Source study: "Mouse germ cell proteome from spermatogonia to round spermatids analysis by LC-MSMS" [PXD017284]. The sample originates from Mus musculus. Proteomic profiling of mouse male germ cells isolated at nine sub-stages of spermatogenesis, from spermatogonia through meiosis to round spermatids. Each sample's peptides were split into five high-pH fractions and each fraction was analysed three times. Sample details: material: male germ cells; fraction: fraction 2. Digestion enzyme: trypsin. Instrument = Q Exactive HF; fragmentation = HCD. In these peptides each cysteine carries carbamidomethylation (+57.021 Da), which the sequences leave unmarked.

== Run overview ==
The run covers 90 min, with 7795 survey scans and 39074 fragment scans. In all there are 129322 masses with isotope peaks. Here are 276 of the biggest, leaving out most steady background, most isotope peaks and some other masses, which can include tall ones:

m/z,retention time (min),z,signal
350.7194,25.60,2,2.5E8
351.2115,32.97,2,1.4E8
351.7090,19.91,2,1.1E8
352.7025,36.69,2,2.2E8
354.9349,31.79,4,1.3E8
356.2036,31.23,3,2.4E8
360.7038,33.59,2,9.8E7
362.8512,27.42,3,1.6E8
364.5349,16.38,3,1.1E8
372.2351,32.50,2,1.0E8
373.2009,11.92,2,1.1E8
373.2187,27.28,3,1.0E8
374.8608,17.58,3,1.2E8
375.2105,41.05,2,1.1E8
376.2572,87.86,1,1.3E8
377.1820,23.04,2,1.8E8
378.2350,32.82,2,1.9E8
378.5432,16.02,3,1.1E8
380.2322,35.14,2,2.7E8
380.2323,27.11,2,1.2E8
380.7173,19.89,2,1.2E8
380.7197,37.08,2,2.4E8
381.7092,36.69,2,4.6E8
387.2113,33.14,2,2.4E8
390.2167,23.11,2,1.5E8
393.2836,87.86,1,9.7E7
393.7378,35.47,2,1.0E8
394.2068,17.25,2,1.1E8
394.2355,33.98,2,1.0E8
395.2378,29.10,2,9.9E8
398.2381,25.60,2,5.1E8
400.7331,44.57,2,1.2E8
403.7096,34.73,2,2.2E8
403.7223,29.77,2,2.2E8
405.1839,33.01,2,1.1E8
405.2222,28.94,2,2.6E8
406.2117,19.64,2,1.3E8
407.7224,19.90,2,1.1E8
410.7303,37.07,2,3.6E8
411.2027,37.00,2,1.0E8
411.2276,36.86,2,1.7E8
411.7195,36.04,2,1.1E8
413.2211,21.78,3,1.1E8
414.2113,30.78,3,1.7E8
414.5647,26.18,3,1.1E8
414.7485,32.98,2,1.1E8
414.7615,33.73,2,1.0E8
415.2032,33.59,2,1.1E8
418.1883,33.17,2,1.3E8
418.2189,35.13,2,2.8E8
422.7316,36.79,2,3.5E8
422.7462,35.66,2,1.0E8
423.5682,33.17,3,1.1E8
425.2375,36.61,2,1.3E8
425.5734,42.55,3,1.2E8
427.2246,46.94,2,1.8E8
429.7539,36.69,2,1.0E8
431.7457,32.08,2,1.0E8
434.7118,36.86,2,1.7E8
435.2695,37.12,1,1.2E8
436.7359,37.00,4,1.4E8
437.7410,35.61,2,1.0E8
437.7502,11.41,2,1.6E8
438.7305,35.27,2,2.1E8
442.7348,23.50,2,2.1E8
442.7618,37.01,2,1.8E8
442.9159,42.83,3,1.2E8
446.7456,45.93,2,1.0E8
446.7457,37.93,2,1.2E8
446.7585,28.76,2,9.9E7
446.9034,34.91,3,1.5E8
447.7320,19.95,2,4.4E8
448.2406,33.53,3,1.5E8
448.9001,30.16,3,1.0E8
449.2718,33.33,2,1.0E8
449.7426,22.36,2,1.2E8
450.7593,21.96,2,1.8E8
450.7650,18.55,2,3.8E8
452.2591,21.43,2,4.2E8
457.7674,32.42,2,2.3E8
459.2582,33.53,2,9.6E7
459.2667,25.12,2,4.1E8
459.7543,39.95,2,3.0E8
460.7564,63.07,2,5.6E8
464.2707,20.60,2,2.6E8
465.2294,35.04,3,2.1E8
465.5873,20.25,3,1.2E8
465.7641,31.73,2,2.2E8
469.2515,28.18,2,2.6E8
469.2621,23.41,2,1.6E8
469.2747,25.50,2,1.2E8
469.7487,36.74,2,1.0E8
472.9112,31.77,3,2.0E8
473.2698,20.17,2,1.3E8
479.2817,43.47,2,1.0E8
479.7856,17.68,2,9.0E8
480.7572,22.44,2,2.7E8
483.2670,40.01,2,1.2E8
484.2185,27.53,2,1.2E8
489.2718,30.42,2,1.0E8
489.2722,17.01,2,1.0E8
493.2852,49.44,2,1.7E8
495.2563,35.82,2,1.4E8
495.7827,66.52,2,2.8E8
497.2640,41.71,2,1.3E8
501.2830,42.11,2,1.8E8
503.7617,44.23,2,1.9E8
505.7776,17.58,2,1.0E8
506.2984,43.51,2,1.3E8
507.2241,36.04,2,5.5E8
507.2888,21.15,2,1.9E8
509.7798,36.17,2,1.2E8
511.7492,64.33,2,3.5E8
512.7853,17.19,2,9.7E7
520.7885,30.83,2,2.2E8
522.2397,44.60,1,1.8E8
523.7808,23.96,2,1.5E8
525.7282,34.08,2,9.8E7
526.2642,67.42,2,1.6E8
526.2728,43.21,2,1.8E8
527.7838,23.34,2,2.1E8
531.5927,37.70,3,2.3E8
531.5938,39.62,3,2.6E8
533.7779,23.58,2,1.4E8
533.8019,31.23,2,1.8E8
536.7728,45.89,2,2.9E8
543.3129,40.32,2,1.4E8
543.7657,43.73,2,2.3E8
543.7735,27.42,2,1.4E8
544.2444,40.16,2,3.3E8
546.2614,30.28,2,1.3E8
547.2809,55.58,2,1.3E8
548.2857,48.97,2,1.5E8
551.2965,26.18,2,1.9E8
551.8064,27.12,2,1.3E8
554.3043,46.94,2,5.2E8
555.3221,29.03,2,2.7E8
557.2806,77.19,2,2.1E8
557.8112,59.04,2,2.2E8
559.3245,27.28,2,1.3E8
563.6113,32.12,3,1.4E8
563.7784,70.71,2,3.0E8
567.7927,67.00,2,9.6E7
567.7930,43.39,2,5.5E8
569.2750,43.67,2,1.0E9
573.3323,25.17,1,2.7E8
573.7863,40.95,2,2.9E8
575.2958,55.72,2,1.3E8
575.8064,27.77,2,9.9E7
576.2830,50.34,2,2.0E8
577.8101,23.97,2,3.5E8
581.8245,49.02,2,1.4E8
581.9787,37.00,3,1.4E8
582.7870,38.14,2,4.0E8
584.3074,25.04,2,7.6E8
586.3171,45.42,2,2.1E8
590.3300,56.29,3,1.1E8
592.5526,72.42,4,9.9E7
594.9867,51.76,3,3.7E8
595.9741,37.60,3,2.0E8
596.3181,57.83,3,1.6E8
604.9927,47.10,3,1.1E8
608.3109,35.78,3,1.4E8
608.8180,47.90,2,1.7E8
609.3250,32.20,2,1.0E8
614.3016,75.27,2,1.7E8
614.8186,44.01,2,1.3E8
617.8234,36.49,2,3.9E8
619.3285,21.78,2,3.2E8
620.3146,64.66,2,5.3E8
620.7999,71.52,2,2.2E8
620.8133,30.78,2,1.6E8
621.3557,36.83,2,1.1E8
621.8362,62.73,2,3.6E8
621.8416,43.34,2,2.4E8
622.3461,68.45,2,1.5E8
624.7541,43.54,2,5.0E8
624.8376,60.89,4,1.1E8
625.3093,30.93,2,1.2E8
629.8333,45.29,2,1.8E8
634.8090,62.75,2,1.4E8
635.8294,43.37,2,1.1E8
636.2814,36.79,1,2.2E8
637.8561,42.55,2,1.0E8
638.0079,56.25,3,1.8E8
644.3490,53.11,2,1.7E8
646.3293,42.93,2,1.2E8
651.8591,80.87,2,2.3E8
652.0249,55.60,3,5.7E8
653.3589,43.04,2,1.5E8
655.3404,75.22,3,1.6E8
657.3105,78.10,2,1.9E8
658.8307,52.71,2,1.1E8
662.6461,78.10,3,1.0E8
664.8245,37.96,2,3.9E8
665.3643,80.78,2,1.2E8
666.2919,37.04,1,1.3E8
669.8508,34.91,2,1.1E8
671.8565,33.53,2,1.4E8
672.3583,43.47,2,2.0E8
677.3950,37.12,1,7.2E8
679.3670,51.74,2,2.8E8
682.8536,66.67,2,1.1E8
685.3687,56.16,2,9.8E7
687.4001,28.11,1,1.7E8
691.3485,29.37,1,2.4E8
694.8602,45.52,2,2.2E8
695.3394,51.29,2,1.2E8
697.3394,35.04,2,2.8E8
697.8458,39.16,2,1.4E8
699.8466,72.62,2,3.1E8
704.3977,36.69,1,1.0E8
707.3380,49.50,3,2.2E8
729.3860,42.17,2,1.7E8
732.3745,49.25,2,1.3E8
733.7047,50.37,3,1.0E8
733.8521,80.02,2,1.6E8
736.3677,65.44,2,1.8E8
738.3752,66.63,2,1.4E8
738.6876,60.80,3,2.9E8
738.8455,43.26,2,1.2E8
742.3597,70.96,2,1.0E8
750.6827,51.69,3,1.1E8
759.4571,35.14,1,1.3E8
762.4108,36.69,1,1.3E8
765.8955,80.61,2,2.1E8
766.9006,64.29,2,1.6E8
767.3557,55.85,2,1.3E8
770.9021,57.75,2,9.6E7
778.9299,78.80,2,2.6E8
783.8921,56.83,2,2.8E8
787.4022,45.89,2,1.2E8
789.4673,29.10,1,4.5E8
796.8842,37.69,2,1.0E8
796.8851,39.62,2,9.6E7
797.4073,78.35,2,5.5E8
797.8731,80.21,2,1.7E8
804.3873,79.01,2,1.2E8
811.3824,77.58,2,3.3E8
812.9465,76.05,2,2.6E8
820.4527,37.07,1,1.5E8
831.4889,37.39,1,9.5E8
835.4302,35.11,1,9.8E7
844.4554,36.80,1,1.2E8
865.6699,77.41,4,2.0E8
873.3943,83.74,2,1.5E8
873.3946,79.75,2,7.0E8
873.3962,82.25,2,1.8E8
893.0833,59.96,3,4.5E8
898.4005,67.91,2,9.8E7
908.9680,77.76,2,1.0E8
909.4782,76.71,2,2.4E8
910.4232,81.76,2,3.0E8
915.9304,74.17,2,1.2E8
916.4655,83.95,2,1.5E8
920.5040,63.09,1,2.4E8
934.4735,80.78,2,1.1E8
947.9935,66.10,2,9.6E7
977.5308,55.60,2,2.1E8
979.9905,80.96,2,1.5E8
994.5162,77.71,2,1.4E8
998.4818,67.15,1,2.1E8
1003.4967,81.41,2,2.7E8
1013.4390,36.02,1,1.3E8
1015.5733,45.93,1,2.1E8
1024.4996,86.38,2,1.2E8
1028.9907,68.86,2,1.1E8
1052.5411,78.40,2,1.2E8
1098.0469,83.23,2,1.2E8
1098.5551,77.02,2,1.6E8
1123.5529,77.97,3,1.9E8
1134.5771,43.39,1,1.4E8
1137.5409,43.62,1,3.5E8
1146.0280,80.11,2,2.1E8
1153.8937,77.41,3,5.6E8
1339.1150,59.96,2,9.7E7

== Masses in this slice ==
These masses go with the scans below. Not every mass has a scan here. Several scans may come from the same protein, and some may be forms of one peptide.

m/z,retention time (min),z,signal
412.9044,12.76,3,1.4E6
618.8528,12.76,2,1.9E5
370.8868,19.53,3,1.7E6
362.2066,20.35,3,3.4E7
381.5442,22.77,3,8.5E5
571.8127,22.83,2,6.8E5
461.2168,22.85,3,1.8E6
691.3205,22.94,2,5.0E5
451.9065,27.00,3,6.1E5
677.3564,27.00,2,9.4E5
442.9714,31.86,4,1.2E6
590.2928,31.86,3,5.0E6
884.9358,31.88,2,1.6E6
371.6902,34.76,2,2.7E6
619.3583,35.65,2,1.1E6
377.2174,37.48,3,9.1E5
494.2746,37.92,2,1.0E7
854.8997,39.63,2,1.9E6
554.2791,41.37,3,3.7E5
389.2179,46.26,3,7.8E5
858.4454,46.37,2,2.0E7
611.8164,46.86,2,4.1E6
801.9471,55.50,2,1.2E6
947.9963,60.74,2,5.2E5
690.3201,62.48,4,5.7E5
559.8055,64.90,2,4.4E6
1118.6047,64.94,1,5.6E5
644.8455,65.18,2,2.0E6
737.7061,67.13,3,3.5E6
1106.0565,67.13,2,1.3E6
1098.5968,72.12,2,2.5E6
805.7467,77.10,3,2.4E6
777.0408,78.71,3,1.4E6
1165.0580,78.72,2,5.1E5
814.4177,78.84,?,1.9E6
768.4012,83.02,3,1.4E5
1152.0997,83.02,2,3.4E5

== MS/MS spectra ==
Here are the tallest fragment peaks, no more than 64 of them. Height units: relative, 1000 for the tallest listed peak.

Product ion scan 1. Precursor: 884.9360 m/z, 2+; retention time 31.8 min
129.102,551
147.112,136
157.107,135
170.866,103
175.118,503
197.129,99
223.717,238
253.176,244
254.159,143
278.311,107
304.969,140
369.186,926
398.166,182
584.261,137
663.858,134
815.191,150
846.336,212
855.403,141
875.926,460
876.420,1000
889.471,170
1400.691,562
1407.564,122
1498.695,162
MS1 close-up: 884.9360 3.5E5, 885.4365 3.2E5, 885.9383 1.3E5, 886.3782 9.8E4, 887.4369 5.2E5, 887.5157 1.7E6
Best candidate: RPDSTWHSAEVIQSR (good)
Fragment annotation:
y(1) 175.118
y(8) 889.471
y(12) 1400.691
b(2) 254.159
b(3) 369.186
b(10)^2+ 584.261
y(1)-18 157.107
y(13)-17 1498.695
parent-18^2+ 875.926
parent-17^2+ 876.420

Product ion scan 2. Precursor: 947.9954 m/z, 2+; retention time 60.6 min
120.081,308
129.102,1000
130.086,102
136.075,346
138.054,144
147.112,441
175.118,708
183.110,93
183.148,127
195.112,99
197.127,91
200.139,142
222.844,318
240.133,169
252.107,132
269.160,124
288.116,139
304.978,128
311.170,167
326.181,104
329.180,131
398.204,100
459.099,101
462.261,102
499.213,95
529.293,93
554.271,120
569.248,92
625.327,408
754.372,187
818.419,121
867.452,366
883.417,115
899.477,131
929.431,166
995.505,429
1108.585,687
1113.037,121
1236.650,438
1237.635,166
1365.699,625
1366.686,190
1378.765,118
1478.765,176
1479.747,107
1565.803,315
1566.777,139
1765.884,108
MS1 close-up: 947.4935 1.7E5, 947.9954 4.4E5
Best candidate: KAESLEQLQLEYTSVR picked at isotope +1 (firm)
Fragment annotation:
y(1) 175.118
y(4) 462.261
y(5) 625.327
y(6) 754.372
y(7) 867.452
y(8) 995.505
y(9) 1108.585
y(10) 1236.650
y(11) 1365.699
y(12) 1478.765
y(13) 1565.803
y(15) 1765.884
b(2) 200.139
b(3) 329.180
b(5) 529.293
b(8) 899.477
b(2)-17 183.110
b(3)-18 311.170
b(4)-18 398.204
AES internal 288.116
Y immonium 136.075

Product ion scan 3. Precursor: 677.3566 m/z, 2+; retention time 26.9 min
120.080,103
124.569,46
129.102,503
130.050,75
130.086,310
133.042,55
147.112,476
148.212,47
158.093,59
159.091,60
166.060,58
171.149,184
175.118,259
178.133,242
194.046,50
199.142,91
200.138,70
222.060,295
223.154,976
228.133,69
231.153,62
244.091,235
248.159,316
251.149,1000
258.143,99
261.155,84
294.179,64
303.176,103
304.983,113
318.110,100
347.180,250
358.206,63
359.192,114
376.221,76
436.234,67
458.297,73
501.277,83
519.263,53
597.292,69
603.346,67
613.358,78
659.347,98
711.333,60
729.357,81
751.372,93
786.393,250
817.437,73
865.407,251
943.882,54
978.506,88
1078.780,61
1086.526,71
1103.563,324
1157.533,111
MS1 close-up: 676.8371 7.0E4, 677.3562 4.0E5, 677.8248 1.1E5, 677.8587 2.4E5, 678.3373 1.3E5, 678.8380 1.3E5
Best candidate: HLNATVN[+0.9840]NLQTK (firm)
Fragment annotation:
y(1) 147.112
y(2) 248.159
y(3) 376.221
y(5) 603.346
y(7) 817.437
y(10) 1103.563
b(2) 251.149
b(4) 436.234
b(7) 751.372
b(8) 865.407
b(9) 978.506
y(1)-18 129.102
y(1)-17 130.086
y(3)-18 358.206
y(3)-17 359.192
y(10)-17 1086.526
b(3)-18 347.180
b(5)-18 519.263
a(2) 223.154
LN-28 internal 200.138
LN internal 228.133

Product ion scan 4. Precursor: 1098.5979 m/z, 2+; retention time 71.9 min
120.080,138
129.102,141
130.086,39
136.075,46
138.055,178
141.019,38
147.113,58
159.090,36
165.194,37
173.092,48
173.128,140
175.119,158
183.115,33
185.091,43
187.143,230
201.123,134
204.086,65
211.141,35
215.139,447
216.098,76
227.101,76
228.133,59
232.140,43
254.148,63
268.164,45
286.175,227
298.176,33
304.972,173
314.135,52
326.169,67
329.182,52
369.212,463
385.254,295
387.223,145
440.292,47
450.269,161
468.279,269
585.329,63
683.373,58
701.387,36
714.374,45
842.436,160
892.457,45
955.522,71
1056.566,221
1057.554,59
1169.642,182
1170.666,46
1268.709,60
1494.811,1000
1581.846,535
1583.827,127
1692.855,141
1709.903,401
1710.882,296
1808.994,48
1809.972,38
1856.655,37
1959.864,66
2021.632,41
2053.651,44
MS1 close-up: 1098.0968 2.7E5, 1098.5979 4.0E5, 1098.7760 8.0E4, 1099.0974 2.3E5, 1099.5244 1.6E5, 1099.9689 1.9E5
Best candidate: TLATVQSPEVITLQEAEPIR picked at isotope +1 (firm)
Fragment annotation:
y(1) 175.119
y(3) 385.254
y(5) 585.329
y(6) 714.374
y(7) 842.436
y(8) 955.522
y(9) 1056.566
y(10) 1169.642
y(11) 1268.709
y(13) 1494.811
y(14) 1581.846
y(15) 1709.903
y(16) 1808.994
b(2) 215.139
b(3) 286.175
b(4) 387.223
b(7) 701.387
y(15)-17 1692.855
b(3)-18 268.164
b(4)-18 369.212
b(5)-18 468.279
b(7)-18 683.373
a(2) 187.143
AT internal 173.092
TV-28 internal 173.128
SP internal 185.091
TV internal 201.123
QS internal 216.098
PE internal 227.101
VQ internal 228.133
SPE internal 314.135
PEV internal 326.169
TVQ internal 329.182

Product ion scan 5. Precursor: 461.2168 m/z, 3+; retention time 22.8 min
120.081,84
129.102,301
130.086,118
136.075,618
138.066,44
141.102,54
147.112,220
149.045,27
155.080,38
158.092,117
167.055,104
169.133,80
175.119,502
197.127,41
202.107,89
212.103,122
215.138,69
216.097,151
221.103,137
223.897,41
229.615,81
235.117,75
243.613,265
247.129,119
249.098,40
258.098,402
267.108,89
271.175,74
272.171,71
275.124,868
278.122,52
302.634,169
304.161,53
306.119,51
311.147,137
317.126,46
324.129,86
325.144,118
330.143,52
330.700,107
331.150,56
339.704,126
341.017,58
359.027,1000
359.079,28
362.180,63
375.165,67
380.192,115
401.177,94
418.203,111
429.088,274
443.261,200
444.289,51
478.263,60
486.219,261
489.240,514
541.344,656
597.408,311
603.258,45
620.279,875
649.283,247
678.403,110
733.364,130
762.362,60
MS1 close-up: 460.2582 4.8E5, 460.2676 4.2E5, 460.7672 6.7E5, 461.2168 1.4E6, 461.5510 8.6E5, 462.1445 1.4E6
Best candidate: HHPNYLMANER (firm)
Fragment annotation:
y(1) 175.119
y(2) 304.161
y(3) 418.203
y(4) 489.240
y(5) 620.279
y(6) 733.364
b(2) 275.124
b(2)^2+ 138.066
b(4) 486.219
b(4)^2+ 243.613
b(5) 649.283
b(5)^2+ 325.144
b(6) 762.362
y(1)-17 158.092
y(3)-17 401.177
y(5)-17 603.258
a(2) 247.129
PN internal 212.103
HP internal 235.117
MAN internal 317.126
PNY internal 375.165
Y immonium 136.075

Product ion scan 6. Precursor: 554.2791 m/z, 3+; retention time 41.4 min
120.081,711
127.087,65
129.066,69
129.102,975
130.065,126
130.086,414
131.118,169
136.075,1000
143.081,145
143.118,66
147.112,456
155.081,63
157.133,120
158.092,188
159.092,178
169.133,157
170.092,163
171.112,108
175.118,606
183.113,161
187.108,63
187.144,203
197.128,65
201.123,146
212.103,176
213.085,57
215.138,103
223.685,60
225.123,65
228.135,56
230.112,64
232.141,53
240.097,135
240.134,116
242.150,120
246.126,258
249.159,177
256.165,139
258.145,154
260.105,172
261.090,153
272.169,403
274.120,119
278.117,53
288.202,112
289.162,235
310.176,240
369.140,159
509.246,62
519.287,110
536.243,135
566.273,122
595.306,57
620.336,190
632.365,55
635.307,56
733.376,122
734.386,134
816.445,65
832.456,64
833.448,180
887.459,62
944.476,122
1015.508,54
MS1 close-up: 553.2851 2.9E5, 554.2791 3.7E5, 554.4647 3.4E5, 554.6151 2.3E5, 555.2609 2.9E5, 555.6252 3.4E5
Best candidate: IQQEFAGPTEHIYK (good)
Fragment annotation:
y(1) 147.112
y(2) 310.176
y(7) 887.459
y(8) 944.476
y(9) 1015.508
b(2) 242.150
y(1)-18 129.102
y(1)-17 130.086
b(2)-17 225.123
F immonium 120.081
Y immonium 136.075

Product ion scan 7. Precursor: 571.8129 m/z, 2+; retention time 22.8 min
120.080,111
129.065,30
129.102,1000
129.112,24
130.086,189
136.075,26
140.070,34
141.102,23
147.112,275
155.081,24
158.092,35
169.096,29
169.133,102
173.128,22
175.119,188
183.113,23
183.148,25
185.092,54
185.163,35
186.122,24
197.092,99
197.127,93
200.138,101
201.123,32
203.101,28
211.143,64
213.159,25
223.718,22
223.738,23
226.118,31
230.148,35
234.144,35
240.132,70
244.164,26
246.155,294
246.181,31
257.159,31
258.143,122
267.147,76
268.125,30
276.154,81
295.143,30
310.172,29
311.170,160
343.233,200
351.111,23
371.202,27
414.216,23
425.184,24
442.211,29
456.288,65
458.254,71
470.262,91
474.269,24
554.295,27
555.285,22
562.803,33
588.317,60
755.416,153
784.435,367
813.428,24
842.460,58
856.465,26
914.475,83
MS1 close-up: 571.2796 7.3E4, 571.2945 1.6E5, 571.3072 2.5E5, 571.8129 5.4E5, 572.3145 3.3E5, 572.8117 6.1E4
Best candidate: ETKPVNMPVK (good)
Fragment annotation:
y(1) 147.112
y(2) 246.181
y(3) 343.233
y(4) 474.269
y(5) 588.317
y(7) 784.435
y(1)-18 129.102
y(1)-17 130.086
a(2) 203.101
parent-18^2+ 562.803
PVN internal 311.170
PVNM internal 442.211

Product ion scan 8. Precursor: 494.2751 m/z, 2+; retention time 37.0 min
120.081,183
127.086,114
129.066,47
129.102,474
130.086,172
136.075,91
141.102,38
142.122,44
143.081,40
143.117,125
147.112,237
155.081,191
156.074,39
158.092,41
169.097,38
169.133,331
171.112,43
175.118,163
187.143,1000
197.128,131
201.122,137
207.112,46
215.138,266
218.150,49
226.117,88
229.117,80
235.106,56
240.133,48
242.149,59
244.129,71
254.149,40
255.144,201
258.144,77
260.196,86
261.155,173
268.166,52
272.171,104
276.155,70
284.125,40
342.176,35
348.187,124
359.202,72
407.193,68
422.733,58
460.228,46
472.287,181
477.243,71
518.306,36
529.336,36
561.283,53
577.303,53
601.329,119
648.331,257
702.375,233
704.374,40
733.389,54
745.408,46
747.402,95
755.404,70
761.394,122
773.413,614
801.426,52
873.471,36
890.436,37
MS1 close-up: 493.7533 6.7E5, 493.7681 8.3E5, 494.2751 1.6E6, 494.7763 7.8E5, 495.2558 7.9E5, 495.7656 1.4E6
Best candidate: TLATELSPR (firm)
Fragment annotation:
y(1) 175.118
y(2) 272.171
y(3) 359.202
y(4) 472.287
y(5) 601.329
y(6) 702.375
y(7) 773.413
b(2) 215.138
y(1)-17 158.092
y(2)-17 255.144
y(3)-17 342.176
y(7)-18 755.404
b(2)-18 197.128
b(3)-18 268.166
a(2) 187.143
LS internal 201.122

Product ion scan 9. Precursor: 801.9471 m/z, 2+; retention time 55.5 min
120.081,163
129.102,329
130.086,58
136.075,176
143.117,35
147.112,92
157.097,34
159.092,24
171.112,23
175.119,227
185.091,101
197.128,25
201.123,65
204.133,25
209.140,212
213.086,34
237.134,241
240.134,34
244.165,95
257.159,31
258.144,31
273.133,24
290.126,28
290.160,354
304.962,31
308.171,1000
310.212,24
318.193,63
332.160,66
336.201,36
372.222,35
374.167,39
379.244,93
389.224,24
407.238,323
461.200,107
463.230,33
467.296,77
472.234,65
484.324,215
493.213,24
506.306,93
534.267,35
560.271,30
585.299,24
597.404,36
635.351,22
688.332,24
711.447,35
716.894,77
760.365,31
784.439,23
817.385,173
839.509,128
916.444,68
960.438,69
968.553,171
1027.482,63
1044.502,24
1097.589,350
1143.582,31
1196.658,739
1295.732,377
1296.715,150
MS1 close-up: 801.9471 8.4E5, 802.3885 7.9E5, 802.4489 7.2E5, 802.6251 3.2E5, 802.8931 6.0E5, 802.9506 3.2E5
Best candidate: GIHVVEEQNLPLVR (firm)
Fragment annotation:
y(1) 175.119
y(4) 484.324
y(5) 597.404
y(6) 711.447
y(7) 839.509
y(8) 968.553
y(9) 1097.589
y(10) 1196.658
y(11) 1295.732
y(12)^2+ 716.894
b(2) 171.112
b(3) 308.171
b(4) 407.238
b(5) 506.306
b(6) 635.351
y(2)-17 257.159
y(4)-17 467.296
b(3)-18 290.160
b(4)-18 389.224
a(2) 143.117
a(4) 379.244
HV-28 internal 209.140
HV internal 237.134
PLV internal 310.212
HVV internal 336.201
Likely also present: SPFEVQVGPEAGMQK, 2+, precursor 802.39. Ions: y(1) 147.112, b(2) 185.091, b(3) 332.160, b(4) 461.200, y(4) 463.230, y(5) 534.267, b(5) 560.271, b(6) 688.332, y(7) 760.365, y(8) 817.385, y(11) 1143.582

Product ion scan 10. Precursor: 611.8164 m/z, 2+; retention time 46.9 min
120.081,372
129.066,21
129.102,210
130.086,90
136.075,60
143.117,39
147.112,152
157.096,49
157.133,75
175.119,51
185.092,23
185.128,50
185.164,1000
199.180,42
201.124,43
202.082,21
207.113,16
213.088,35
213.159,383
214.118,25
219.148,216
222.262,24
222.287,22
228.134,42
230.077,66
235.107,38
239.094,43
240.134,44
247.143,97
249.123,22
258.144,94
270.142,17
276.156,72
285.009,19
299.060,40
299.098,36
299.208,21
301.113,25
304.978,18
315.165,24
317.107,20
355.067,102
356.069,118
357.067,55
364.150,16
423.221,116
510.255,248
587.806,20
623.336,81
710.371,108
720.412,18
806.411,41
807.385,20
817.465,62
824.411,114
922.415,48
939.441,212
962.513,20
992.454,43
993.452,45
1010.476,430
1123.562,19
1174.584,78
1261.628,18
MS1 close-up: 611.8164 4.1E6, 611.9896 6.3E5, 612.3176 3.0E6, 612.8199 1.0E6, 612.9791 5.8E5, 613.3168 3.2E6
Best candidate: VLAN[+0.9840]NSLSFEK (firm)
Fragment annotation:
y(1) 147.112
y(2) 276.156
y(3) 423.221
y(4) 510.255
y(5) 623.336
y(6) 710.371
y(7) 824.411
y(8) 939.441
y(9) 1010.476
y(10) 1123.562
b(2) 213.159
y(1)-18 129.102
y(1)-17 130.086
y(2)-18 258.144
y(7)-18 806.411
y(7)-17 807.385
y(8)-17 922.415
y(9)-18 992.454
y(9)-17 993.452
a(2) 185.164
LA-28 internal 157.133
LA internal 185.128
SL internal 201.124
NS internal 202.082
SF-28 internal 207.113
N[+0.9840]N internal 230.077
SF internal 235.107
N[+0.9840]NS-18 internal 299.098
AN[+0.9840]N internal 301.113
NSL internal 315.165
N[+0.9840]NS internal 317.107
SFE internal 364.150
F immonium 120.081

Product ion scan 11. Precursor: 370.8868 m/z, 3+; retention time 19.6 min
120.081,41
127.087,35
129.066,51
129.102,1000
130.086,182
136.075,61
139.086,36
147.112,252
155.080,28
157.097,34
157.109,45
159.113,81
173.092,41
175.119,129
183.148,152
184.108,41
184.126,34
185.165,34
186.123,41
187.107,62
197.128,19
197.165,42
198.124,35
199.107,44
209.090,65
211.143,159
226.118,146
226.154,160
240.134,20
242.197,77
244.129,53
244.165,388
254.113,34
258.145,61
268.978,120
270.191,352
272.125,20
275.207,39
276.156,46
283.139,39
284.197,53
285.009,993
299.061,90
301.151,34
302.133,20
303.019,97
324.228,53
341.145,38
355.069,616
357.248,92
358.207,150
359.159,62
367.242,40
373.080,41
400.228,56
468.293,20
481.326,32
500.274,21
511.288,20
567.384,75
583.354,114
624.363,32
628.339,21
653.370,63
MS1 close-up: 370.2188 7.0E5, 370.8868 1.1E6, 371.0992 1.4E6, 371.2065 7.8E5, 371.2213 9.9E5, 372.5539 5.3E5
Best candidate: DKDGKPLLPK (firm)
Fragment annotation:
y(1) 147.112
y(2) 244.165
y(3) 357.248
y(5) 567.384
y(5)^2+ 284.197
b(2) 244.129
b(3) 359.159
y(1)-18 129.102
y(1)-17 130.086
y(2)-18 226.154
b(2)-18 226.118
b(3)-18 341.145

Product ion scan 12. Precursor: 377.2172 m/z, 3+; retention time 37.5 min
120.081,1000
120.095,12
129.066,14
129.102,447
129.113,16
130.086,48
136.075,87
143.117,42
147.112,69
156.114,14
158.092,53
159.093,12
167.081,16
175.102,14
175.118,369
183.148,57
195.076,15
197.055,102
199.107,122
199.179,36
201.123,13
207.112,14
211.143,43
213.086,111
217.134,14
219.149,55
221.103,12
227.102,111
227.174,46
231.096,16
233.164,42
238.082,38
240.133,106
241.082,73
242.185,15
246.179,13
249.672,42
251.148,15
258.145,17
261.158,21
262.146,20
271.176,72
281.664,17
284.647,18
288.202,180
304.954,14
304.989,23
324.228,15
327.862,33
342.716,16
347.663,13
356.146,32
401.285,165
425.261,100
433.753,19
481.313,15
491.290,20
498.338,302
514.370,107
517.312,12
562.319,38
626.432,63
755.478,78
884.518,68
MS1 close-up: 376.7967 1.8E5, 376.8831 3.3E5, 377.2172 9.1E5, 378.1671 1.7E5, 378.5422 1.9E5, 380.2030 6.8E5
Best candidate: unidentified

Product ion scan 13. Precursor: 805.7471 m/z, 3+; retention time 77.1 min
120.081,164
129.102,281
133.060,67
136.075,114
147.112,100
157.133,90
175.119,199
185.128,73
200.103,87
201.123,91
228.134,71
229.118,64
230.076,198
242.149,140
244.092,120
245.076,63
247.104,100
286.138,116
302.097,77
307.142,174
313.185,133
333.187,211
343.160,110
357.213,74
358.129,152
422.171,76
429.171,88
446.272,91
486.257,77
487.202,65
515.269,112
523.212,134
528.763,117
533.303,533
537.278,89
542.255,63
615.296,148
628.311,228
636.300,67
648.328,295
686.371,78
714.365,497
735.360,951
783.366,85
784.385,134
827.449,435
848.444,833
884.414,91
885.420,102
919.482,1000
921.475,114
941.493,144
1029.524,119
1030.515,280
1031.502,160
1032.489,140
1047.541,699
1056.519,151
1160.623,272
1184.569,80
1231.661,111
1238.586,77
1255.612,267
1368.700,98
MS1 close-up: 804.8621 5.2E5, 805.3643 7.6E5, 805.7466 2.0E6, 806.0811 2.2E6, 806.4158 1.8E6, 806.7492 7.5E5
Best candidate: KVEEEVINDQALQALSDSLGTR (firm)
Fragment annotation:
y(1) 175.119
y(3) 333.187
y(4) 446.272
y(5) 533.303
y(6) 648.328
y(7) 735.360
y(8) 848.444
y(9) 919.482
y(10) 1047.541
y(11) 1160.623
y(12) 1231.661
b(3) 357.213
b(4) 486.257
b(5) 615.296
b(6) 714.365
b(7) 827.449
b(8) 941.493
b(9) 1056.519
b(9)^2+ 528.763
b(10) 1184.569
b(11) 1255.612
b(11)^2+ 628.311
b(12) 1368.700
y(10)-18 1029.524
y(10)-17 1030.515
y(10)-18^2+ 515.269
b(11)-17 1238.586
a(6) 686.371
AL-28 internal 157.133
AL internal 185.128
QA internal 200.103
LS internal 201.123
IN internal 228.134
VE internal 229.118
ND internal 230.076
LQ internal 242.149
DQ internal 244.092
QAL internal 313.185
IND internal 343.160
NDQA internal 429.171
VEEE internal 487.202

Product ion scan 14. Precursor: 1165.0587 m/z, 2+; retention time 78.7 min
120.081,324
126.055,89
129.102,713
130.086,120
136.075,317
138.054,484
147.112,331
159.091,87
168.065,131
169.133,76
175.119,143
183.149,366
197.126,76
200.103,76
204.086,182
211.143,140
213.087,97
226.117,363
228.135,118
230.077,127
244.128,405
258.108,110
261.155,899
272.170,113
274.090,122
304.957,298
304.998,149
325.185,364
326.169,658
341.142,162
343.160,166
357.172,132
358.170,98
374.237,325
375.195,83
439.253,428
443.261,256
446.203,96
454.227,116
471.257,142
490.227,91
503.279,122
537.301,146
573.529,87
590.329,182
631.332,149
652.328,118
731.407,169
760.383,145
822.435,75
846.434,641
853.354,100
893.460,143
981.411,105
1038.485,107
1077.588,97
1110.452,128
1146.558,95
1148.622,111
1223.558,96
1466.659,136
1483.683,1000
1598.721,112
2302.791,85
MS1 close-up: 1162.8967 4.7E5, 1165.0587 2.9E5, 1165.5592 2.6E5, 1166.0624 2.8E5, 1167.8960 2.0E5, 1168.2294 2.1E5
Best candidate: KDNIFIDPGYQMFEQELNK (firm)
Fragment annotation:
y(1) 147.112
y(2) 261.155
y(3) 374.237
y(4) 503.279
y(5) 631.332
y(6) 760.383
y(8) 1038.485
y(12) 1483.683
y(13) 1598.721
b(2) 244.128
b(3) 358.170
b(4) 471.257
b(6) 731.407
b(7) 846.434
y(1)-18 129.102
y(1)-17 130.086
y(12)-17 1466.659
b(2)-18 226.117
b(3)-17 341.142
b(4)-17 454.227
b(10)-17 1146.558
a(4) 443.261
DP internal 213.087
NI internal 228.135
DN internal 230.077
EQ internal 258.108
IDP internal 326.169
DNI internal 343.160
PGYQ internal 446.203
DNIF internal 490.227
F immonium 120.081
Y immonium 136.075

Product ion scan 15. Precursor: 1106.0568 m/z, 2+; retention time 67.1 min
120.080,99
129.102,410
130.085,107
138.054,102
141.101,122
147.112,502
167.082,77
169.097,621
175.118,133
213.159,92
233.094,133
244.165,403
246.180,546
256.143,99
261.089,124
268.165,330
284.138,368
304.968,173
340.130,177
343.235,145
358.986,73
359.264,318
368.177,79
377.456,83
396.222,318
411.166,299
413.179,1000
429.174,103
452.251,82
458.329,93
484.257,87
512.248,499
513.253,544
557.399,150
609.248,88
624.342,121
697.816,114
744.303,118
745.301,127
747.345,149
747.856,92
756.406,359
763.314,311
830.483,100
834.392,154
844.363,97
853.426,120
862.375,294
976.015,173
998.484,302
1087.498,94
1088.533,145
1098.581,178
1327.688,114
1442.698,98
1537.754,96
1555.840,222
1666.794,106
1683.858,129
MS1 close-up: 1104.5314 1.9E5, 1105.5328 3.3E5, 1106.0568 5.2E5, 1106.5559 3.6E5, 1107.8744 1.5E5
Best candidate: EMPAVQLDTQHMGTDVVIVK (firm)
Fragment annotation:
y(1) 147.112
y(2) 246.180
y(3) 359.264
y(4) 458.329
y(5) 557.399
y(8) 830.483
y(10) 1098.581
y(12) 1327.688
y(13) 1442.698
y(14) 1555.840
y(15) 1683.858
y(18)^2+ 976.015
b(2) 261.089
b(4) 429.174
y(1)-18 129.102
y(1)-17 130.085
b(3)-18 340.130
b(4)-18 411.166
a(2) 233.094
PAV internal 268.165
PAVQ internal 396.222

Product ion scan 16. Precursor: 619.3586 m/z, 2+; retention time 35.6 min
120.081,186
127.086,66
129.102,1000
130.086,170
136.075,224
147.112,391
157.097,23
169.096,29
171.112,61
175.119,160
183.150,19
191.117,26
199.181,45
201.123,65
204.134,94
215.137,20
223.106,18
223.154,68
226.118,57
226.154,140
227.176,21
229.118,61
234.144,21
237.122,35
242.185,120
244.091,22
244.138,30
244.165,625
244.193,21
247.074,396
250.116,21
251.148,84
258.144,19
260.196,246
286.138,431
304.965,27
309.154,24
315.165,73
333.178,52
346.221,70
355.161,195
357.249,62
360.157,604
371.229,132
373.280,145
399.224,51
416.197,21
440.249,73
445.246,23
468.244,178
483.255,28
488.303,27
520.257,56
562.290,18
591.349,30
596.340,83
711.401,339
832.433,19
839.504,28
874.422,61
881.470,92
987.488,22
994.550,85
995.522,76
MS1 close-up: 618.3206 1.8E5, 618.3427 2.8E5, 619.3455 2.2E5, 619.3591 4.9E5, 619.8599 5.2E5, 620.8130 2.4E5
Best candidate: IGDLKPAGEIPK (firm)
Fragment annotation:
y(1) 147.112
y(2) 244.165
y(3) 357.249
y(7) 711.401
y(8) 839.504
b(2) 171.112
b(3) 286.138
b(4) 399.224
b(9) 881.470
b(10) 994.550
y(1)-18 129.102
y(1)-17 130.086
y(2)-18 226.154
y(6)-18 596.340
a(3) 258.144
a(4) 371.229
PAG internal 226.118
PAGE internal 355.161
PAGEI internal 468.244

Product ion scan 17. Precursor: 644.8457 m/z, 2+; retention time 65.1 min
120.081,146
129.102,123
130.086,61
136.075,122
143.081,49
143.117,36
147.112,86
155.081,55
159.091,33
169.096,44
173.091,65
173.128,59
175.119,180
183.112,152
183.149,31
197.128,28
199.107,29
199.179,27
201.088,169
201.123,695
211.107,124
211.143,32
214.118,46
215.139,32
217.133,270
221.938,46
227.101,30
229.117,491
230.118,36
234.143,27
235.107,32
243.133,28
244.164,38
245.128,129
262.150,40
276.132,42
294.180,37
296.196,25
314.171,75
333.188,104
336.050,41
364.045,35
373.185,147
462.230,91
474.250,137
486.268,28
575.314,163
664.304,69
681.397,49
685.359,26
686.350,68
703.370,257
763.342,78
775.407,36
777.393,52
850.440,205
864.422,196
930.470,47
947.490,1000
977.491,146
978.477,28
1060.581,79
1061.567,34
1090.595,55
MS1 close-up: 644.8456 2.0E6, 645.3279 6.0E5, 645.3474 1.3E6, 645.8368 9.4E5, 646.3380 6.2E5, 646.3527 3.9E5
Best candidate: EVIPFQLEASR (firm)
Fragment annotation:
y(1) 175.119
y(2) 262.150
y(3) 333.188
y(4) 462.230
y(5) 575.314
y(6) 703.370
y(7) 850.440
y(8) 947.490
y(8)^2+ 474.250
y(9) 1060.581
b(2) 229.117
y(6)-18 685.359
y(6)-17 686.350
y(8)-17 930.470
b(2)-18 211.107
a(2) 201.123
EA-28 internal 173.091
IP-28 internal 183.149
EA internal 201.088
IP internal 211.143
LE-28 internal 215.139
PF-28 internal 217.133
LE internal 243.133
PF internal 245.128
FQ internal 276.132
LEA internal 314.171
PFQ internal 373.185
IPFQ internal 486.268
F immonium 120.081

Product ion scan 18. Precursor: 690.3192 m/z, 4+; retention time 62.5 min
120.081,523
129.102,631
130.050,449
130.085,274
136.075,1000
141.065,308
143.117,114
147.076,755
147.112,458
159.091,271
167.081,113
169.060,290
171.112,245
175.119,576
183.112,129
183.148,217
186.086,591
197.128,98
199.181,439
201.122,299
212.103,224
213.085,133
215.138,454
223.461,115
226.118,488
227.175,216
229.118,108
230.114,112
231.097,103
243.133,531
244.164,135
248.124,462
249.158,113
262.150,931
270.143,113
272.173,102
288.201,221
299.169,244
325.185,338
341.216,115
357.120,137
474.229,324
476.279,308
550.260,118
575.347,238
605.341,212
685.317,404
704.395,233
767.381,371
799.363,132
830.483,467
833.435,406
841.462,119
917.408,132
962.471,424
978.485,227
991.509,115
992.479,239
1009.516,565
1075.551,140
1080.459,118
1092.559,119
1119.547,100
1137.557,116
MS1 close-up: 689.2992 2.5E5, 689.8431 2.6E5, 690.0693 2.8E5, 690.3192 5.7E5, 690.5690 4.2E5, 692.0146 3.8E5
Best candidate: ANMGVFREDVTFEDHPLNPNPDSR picked at isotope +1 (good)
Fragment annotation:
y(1) 175.119
y(2) 262.150
y(4) 474.229
y(6) 685.317
y(7) 799.363
y(9) 1009.516
b(2) 186.086
y(9)-18 991.509
y(9)-17 992.479
b(2)-17 169.060
b(4)-17 357.120
PLN internal 325.185
F immonium 120.081

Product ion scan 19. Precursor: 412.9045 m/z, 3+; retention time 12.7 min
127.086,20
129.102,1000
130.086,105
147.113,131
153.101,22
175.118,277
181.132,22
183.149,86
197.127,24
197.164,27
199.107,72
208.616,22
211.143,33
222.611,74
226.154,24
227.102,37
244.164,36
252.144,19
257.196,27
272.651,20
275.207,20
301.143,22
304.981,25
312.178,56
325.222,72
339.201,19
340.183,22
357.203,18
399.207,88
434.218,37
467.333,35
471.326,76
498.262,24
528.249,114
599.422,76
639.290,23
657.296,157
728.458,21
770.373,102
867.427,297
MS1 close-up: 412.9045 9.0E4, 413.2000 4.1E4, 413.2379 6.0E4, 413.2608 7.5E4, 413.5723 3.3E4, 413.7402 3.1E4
Best candidate: LKKPLEESHR (firm)
Fragment annotation:
y(1) 175.118
y(2) 312.178
y(3) 399.207
y(4) 528.249
y(5) 657.296
y(6) 770.373
y(7) 867.427
y(7)^2+ 434.218
y(8)^2+ 498.262
b(4) 467.333
y(5)-18 639.290
PLE internal 340.183

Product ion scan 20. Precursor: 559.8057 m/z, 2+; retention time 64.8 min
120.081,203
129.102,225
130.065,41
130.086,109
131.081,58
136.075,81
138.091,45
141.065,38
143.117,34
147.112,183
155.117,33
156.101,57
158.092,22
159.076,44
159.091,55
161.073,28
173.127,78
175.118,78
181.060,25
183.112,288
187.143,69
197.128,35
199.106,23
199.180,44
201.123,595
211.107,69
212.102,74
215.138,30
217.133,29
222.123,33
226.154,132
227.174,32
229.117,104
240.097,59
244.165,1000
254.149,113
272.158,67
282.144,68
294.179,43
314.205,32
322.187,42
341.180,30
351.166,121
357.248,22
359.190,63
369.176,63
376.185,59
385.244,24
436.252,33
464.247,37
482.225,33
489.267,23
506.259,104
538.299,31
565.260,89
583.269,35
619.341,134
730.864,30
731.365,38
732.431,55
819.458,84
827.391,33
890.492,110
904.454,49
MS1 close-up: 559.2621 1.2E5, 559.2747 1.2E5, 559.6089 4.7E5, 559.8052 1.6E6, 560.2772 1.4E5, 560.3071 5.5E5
Best candidate: EVASLLFDPK (firm)
Fragment annotation:
y(1) 147.112
y(2) 244.165
y(3) 359.190
y(4) 506.259
y(5) 619.341
y(6) 732.431
y(7) 819.458
y(8) 890.492
b(2) 229.117
y(1)-18 129.102
y(1)-17 130.086
y(2)-18 226.154
y(3)-18 341.180
b(2)-18 211.107
b(3)-18 282.144
b(4)-18 369.176
a(2) 201.123
a(3) 272.158
AS-28 internal 131.081
AS-18 internal 141.065
AS internal 159.076
LL-28 internal 199.180
LL internal 227.174
SLL internal 314.205
LFD internal 376.185
ASLL internal 385.244
LLFD internal 489.267
F immonium 120.081

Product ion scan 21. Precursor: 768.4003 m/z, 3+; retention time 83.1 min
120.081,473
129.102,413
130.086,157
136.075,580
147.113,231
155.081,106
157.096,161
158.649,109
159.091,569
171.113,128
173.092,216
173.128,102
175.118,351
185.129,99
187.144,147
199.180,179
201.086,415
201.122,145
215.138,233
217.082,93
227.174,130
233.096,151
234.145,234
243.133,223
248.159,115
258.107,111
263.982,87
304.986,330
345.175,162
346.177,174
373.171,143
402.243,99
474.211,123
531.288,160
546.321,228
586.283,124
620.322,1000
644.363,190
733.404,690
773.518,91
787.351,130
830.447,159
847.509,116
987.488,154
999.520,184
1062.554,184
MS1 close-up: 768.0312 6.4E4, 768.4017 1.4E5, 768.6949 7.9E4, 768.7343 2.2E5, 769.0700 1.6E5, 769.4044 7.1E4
Best candidate: AEASNINSVIIETDIIGSDLTK (good)
Fragment annotation:
y(1) 147.113
y(2) 248.159
y(6) 620.322
y(7) 733.404
y(10) 1062.554
b(2) 201.086
b(6) 586.283
b(8) 787.351
b(10) 999.520
y(1)-18 129.102
y(1)-17 130.086
a(2) 173.092
IGSD internal 373.171

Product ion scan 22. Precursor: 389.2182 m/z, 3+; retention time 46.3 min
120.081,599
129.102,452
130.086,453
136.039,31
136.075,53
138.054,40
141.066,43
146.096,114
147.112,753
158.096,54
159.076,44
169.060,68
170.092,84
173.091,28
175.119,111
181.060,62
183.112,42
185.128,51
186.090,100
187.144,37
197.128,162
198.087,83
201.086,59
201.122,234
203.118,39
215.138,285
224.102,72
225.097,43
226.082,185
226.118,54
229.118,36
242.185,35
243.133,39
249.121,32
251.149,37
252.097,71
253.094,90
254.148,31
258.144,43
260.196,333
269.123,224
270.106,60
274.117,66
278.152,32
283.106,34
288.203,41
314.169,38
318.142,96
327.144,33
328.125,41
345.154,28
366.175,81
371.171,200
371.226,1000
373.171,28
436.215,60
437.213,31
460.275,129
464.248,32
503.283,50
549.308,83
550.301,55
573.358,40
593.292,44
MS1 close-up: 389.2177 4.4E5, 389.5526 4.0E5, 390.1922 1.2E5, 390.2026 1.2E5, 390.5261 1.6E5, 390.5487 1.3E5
Best candidate: KTSFEIAELK (firm)
Fragment annotation:
y(1) 147.112
y(2) 260.196
y(4) 460.275
y(5) 573.358
b(4) 464.248
b(5) 593.292
y(1)-18 129.102
y(1)-17 130.086
y(2)-18 242.185
y(3)-18 371.226
AE-28 internal 173.091
IA internal 185.128
AE internal 201.086
EI-28 internal 215.138
EI internal 243.133
EIA internal 314.169
F immonium 120.081

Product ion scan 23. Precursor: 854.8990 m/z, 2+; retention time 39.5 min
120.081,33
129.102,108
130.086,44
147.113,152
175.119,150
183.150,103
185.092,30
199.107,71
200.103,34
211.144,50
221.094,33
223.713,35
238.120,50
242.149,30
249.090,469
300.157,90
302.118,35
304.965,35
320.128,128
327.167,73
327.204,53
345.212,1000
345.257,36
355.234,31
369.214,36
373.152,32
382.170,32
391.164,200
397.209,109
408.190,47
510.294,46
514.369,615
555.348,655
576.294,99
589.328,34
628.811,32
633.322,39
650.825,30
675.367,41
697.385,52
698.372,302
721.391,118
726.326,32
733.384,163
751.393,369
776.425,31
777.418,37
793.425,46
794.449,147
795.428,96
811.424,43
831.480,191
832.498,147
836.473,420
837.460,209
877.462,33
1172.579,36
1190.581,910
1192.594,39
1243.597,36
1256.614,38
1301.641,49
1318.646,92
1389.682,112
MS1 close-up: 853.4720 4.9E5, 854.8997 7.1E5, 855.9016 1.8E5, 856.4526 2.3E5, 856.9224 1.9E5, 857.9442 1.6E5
Best candidate: M[+15.9949]TAAQPSETTVGNMVR (firm)
Fragment annotation:
y(1) 175.119
y(5) 576.294
y(6) 675.367
y(8) 877.462
y(11) 1190.581
y(12) 1318.646
y(13) 1389.682
b(2) 249.090
b(3) 320.128
b(4) 391.164
y(11)-18 1172.579
y(12)-18^2+ 650.825
b(2)-64 185.092
b(3)-18 302.118
b(4)-64 327.167
b(4)-18 373.152
a(2) 221.094

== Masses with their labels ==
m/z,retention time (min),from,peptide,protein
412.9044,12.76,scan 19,LKKPLEESHR,Rufy3 (or a close relative)
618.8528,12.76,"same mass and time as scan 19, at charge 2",LKKPLEESHR,Rufy3 (or a close relative)
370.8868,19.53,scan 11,DKDGKPLLPK,Cast
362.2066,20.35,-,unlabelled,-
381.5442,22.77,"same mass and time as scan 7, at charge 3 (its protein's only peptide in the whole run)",ETKPVNMPVK,Brdt (rests on one peptide)
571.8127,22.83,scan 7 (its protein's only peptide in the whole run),ETKPVNMPVK,Brdt (rests on one peptide)
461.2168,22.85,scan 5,HHPNYLMANER,Rufy3 (or a close relative)
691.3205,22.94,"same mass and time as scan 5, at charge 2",HHPNYLMANER,Rufy3 (or a close relative)
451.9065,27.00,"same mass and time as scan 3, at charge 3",HLNATVN[+0.9840]NLQTK,Rufy3 (or a close relative)
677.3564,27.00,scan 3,HLNATVN[+0.9840]NLQTK,Rufy3 (or a close relative)
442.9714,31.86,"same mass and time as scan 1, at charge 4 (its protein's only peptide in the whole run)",RPDSTWHSAEVIQSR,Kat8 (rests on one peptide)
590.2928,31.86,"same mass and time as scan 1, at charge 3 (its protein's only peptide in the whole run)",RPDSTWHSAEVIQSR,Kat8 (rests on one peptide)
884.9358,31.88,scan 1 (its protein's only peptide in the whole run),RPDSTWHSAEVIQSR,Kat8 (rests on one peptide)
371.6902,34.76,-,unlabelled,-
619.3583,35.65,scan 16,IGDLKPAGEIPK,Dennd6a
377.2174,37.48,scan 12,unlabelled,-
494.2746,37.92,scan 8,TLATELSPR,Heatr1
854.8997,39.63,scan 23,M[+15.9949]TAAQPSETTVGNMVR,Eif2b2
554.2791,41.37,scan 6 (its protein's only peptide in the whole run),IQQEFAGPTEHIYK,Cdk5rap2 (rests on one peptide)
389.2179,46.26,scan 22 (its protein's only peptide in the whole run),KTSFEIAELK,Yeats4 (rests on one peptide)
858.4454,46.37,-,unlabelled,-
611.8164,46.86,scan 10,VLAN[+0.9840]NSLSFEK,Srp72
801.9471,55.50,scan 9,GIHVVEEQNLPLVR,Tp53bp1
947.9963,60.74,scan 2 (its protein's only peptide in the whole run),KAESLEQLQLEYTSVR picked at isotope +1,Cdk5rap2 (rests on one peptide)
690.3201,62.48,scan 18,ANMGVFREDVTFEDHPLNPNPDSR picked at isotope +1,Tbc1d13
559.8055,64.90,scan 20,EVASLLFDPK,Heatr1
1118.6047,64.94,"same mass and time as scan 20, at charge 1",EVASLLFDPK,Heatr1
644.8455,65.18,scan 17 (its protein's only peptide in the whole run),EVIPFQLEASR,Rbsn (rests on one peptide)
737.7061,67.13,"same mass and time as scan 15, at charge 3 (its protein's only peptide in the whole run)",EMPAVQLDTQHMGTDVVIVK,Spryd7 (rests on one peptide)
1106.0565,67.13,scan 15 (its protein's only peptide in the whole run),EMPAVQLDTQHMGTDVVIVK,Spryd7 (rests on one peptide)
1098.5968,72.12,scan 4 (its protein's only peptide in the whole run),TLATVQSPEVITLQEAEPIR picked at isotope +1,Rec8 (rests on one peptide)
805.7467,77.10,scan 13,KVEEEVINDQALQALSDSLGTR,Cast
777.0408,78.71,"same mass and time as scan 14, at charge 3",KDNIFIDPGYQMFEQELNK,Zmym2
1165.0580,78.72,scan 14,KDNIFIDPGYQMFEQELNK,Zmym2
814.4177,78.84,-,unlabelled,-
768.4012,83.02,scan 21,AEASNINSVIIETDIIGSDLTK,Zmym2
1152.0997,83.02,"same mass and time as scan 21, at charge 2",AEASNINSVIIETDIIGSDLTK,Zmym2

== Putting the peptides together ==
- Scans 2 and 6: 2 peptides of CDK5 regulatory subunit-associated protein 2 (Cdk5rap2, Q8K389). These scans cover residues 87-100 and 1494-1509 of its 1822 residues.
- Scans 3, 5 and 19: 3 peptides of Isoform 2 of Protein RUFY3 (Rufy3, Q9D394-2). These scans cover residues 109-119, 323-334 and 581-590 of its 665 residues. Each could also come from a close relative.
- Scans 8 and 20: 2 peptides of HEAT repeat-containing protein 1 (Heatr1, G3X9B1). These scans cover residues 25-34 and 1811-1819 of its 2143 residues.
- Scans 11 and 13: 2 peptides of Calpastatin (Cast, P51125). These scans cover residues 360-381 and 566-575 of its 788 residues.
- Scans 14 and 21: 2 peptides of Zinc finger MYM-type protein 2 (Zmym2, Q9CU65). These scans cover residues 963-984 and 1158-1176 of its 1376 residues.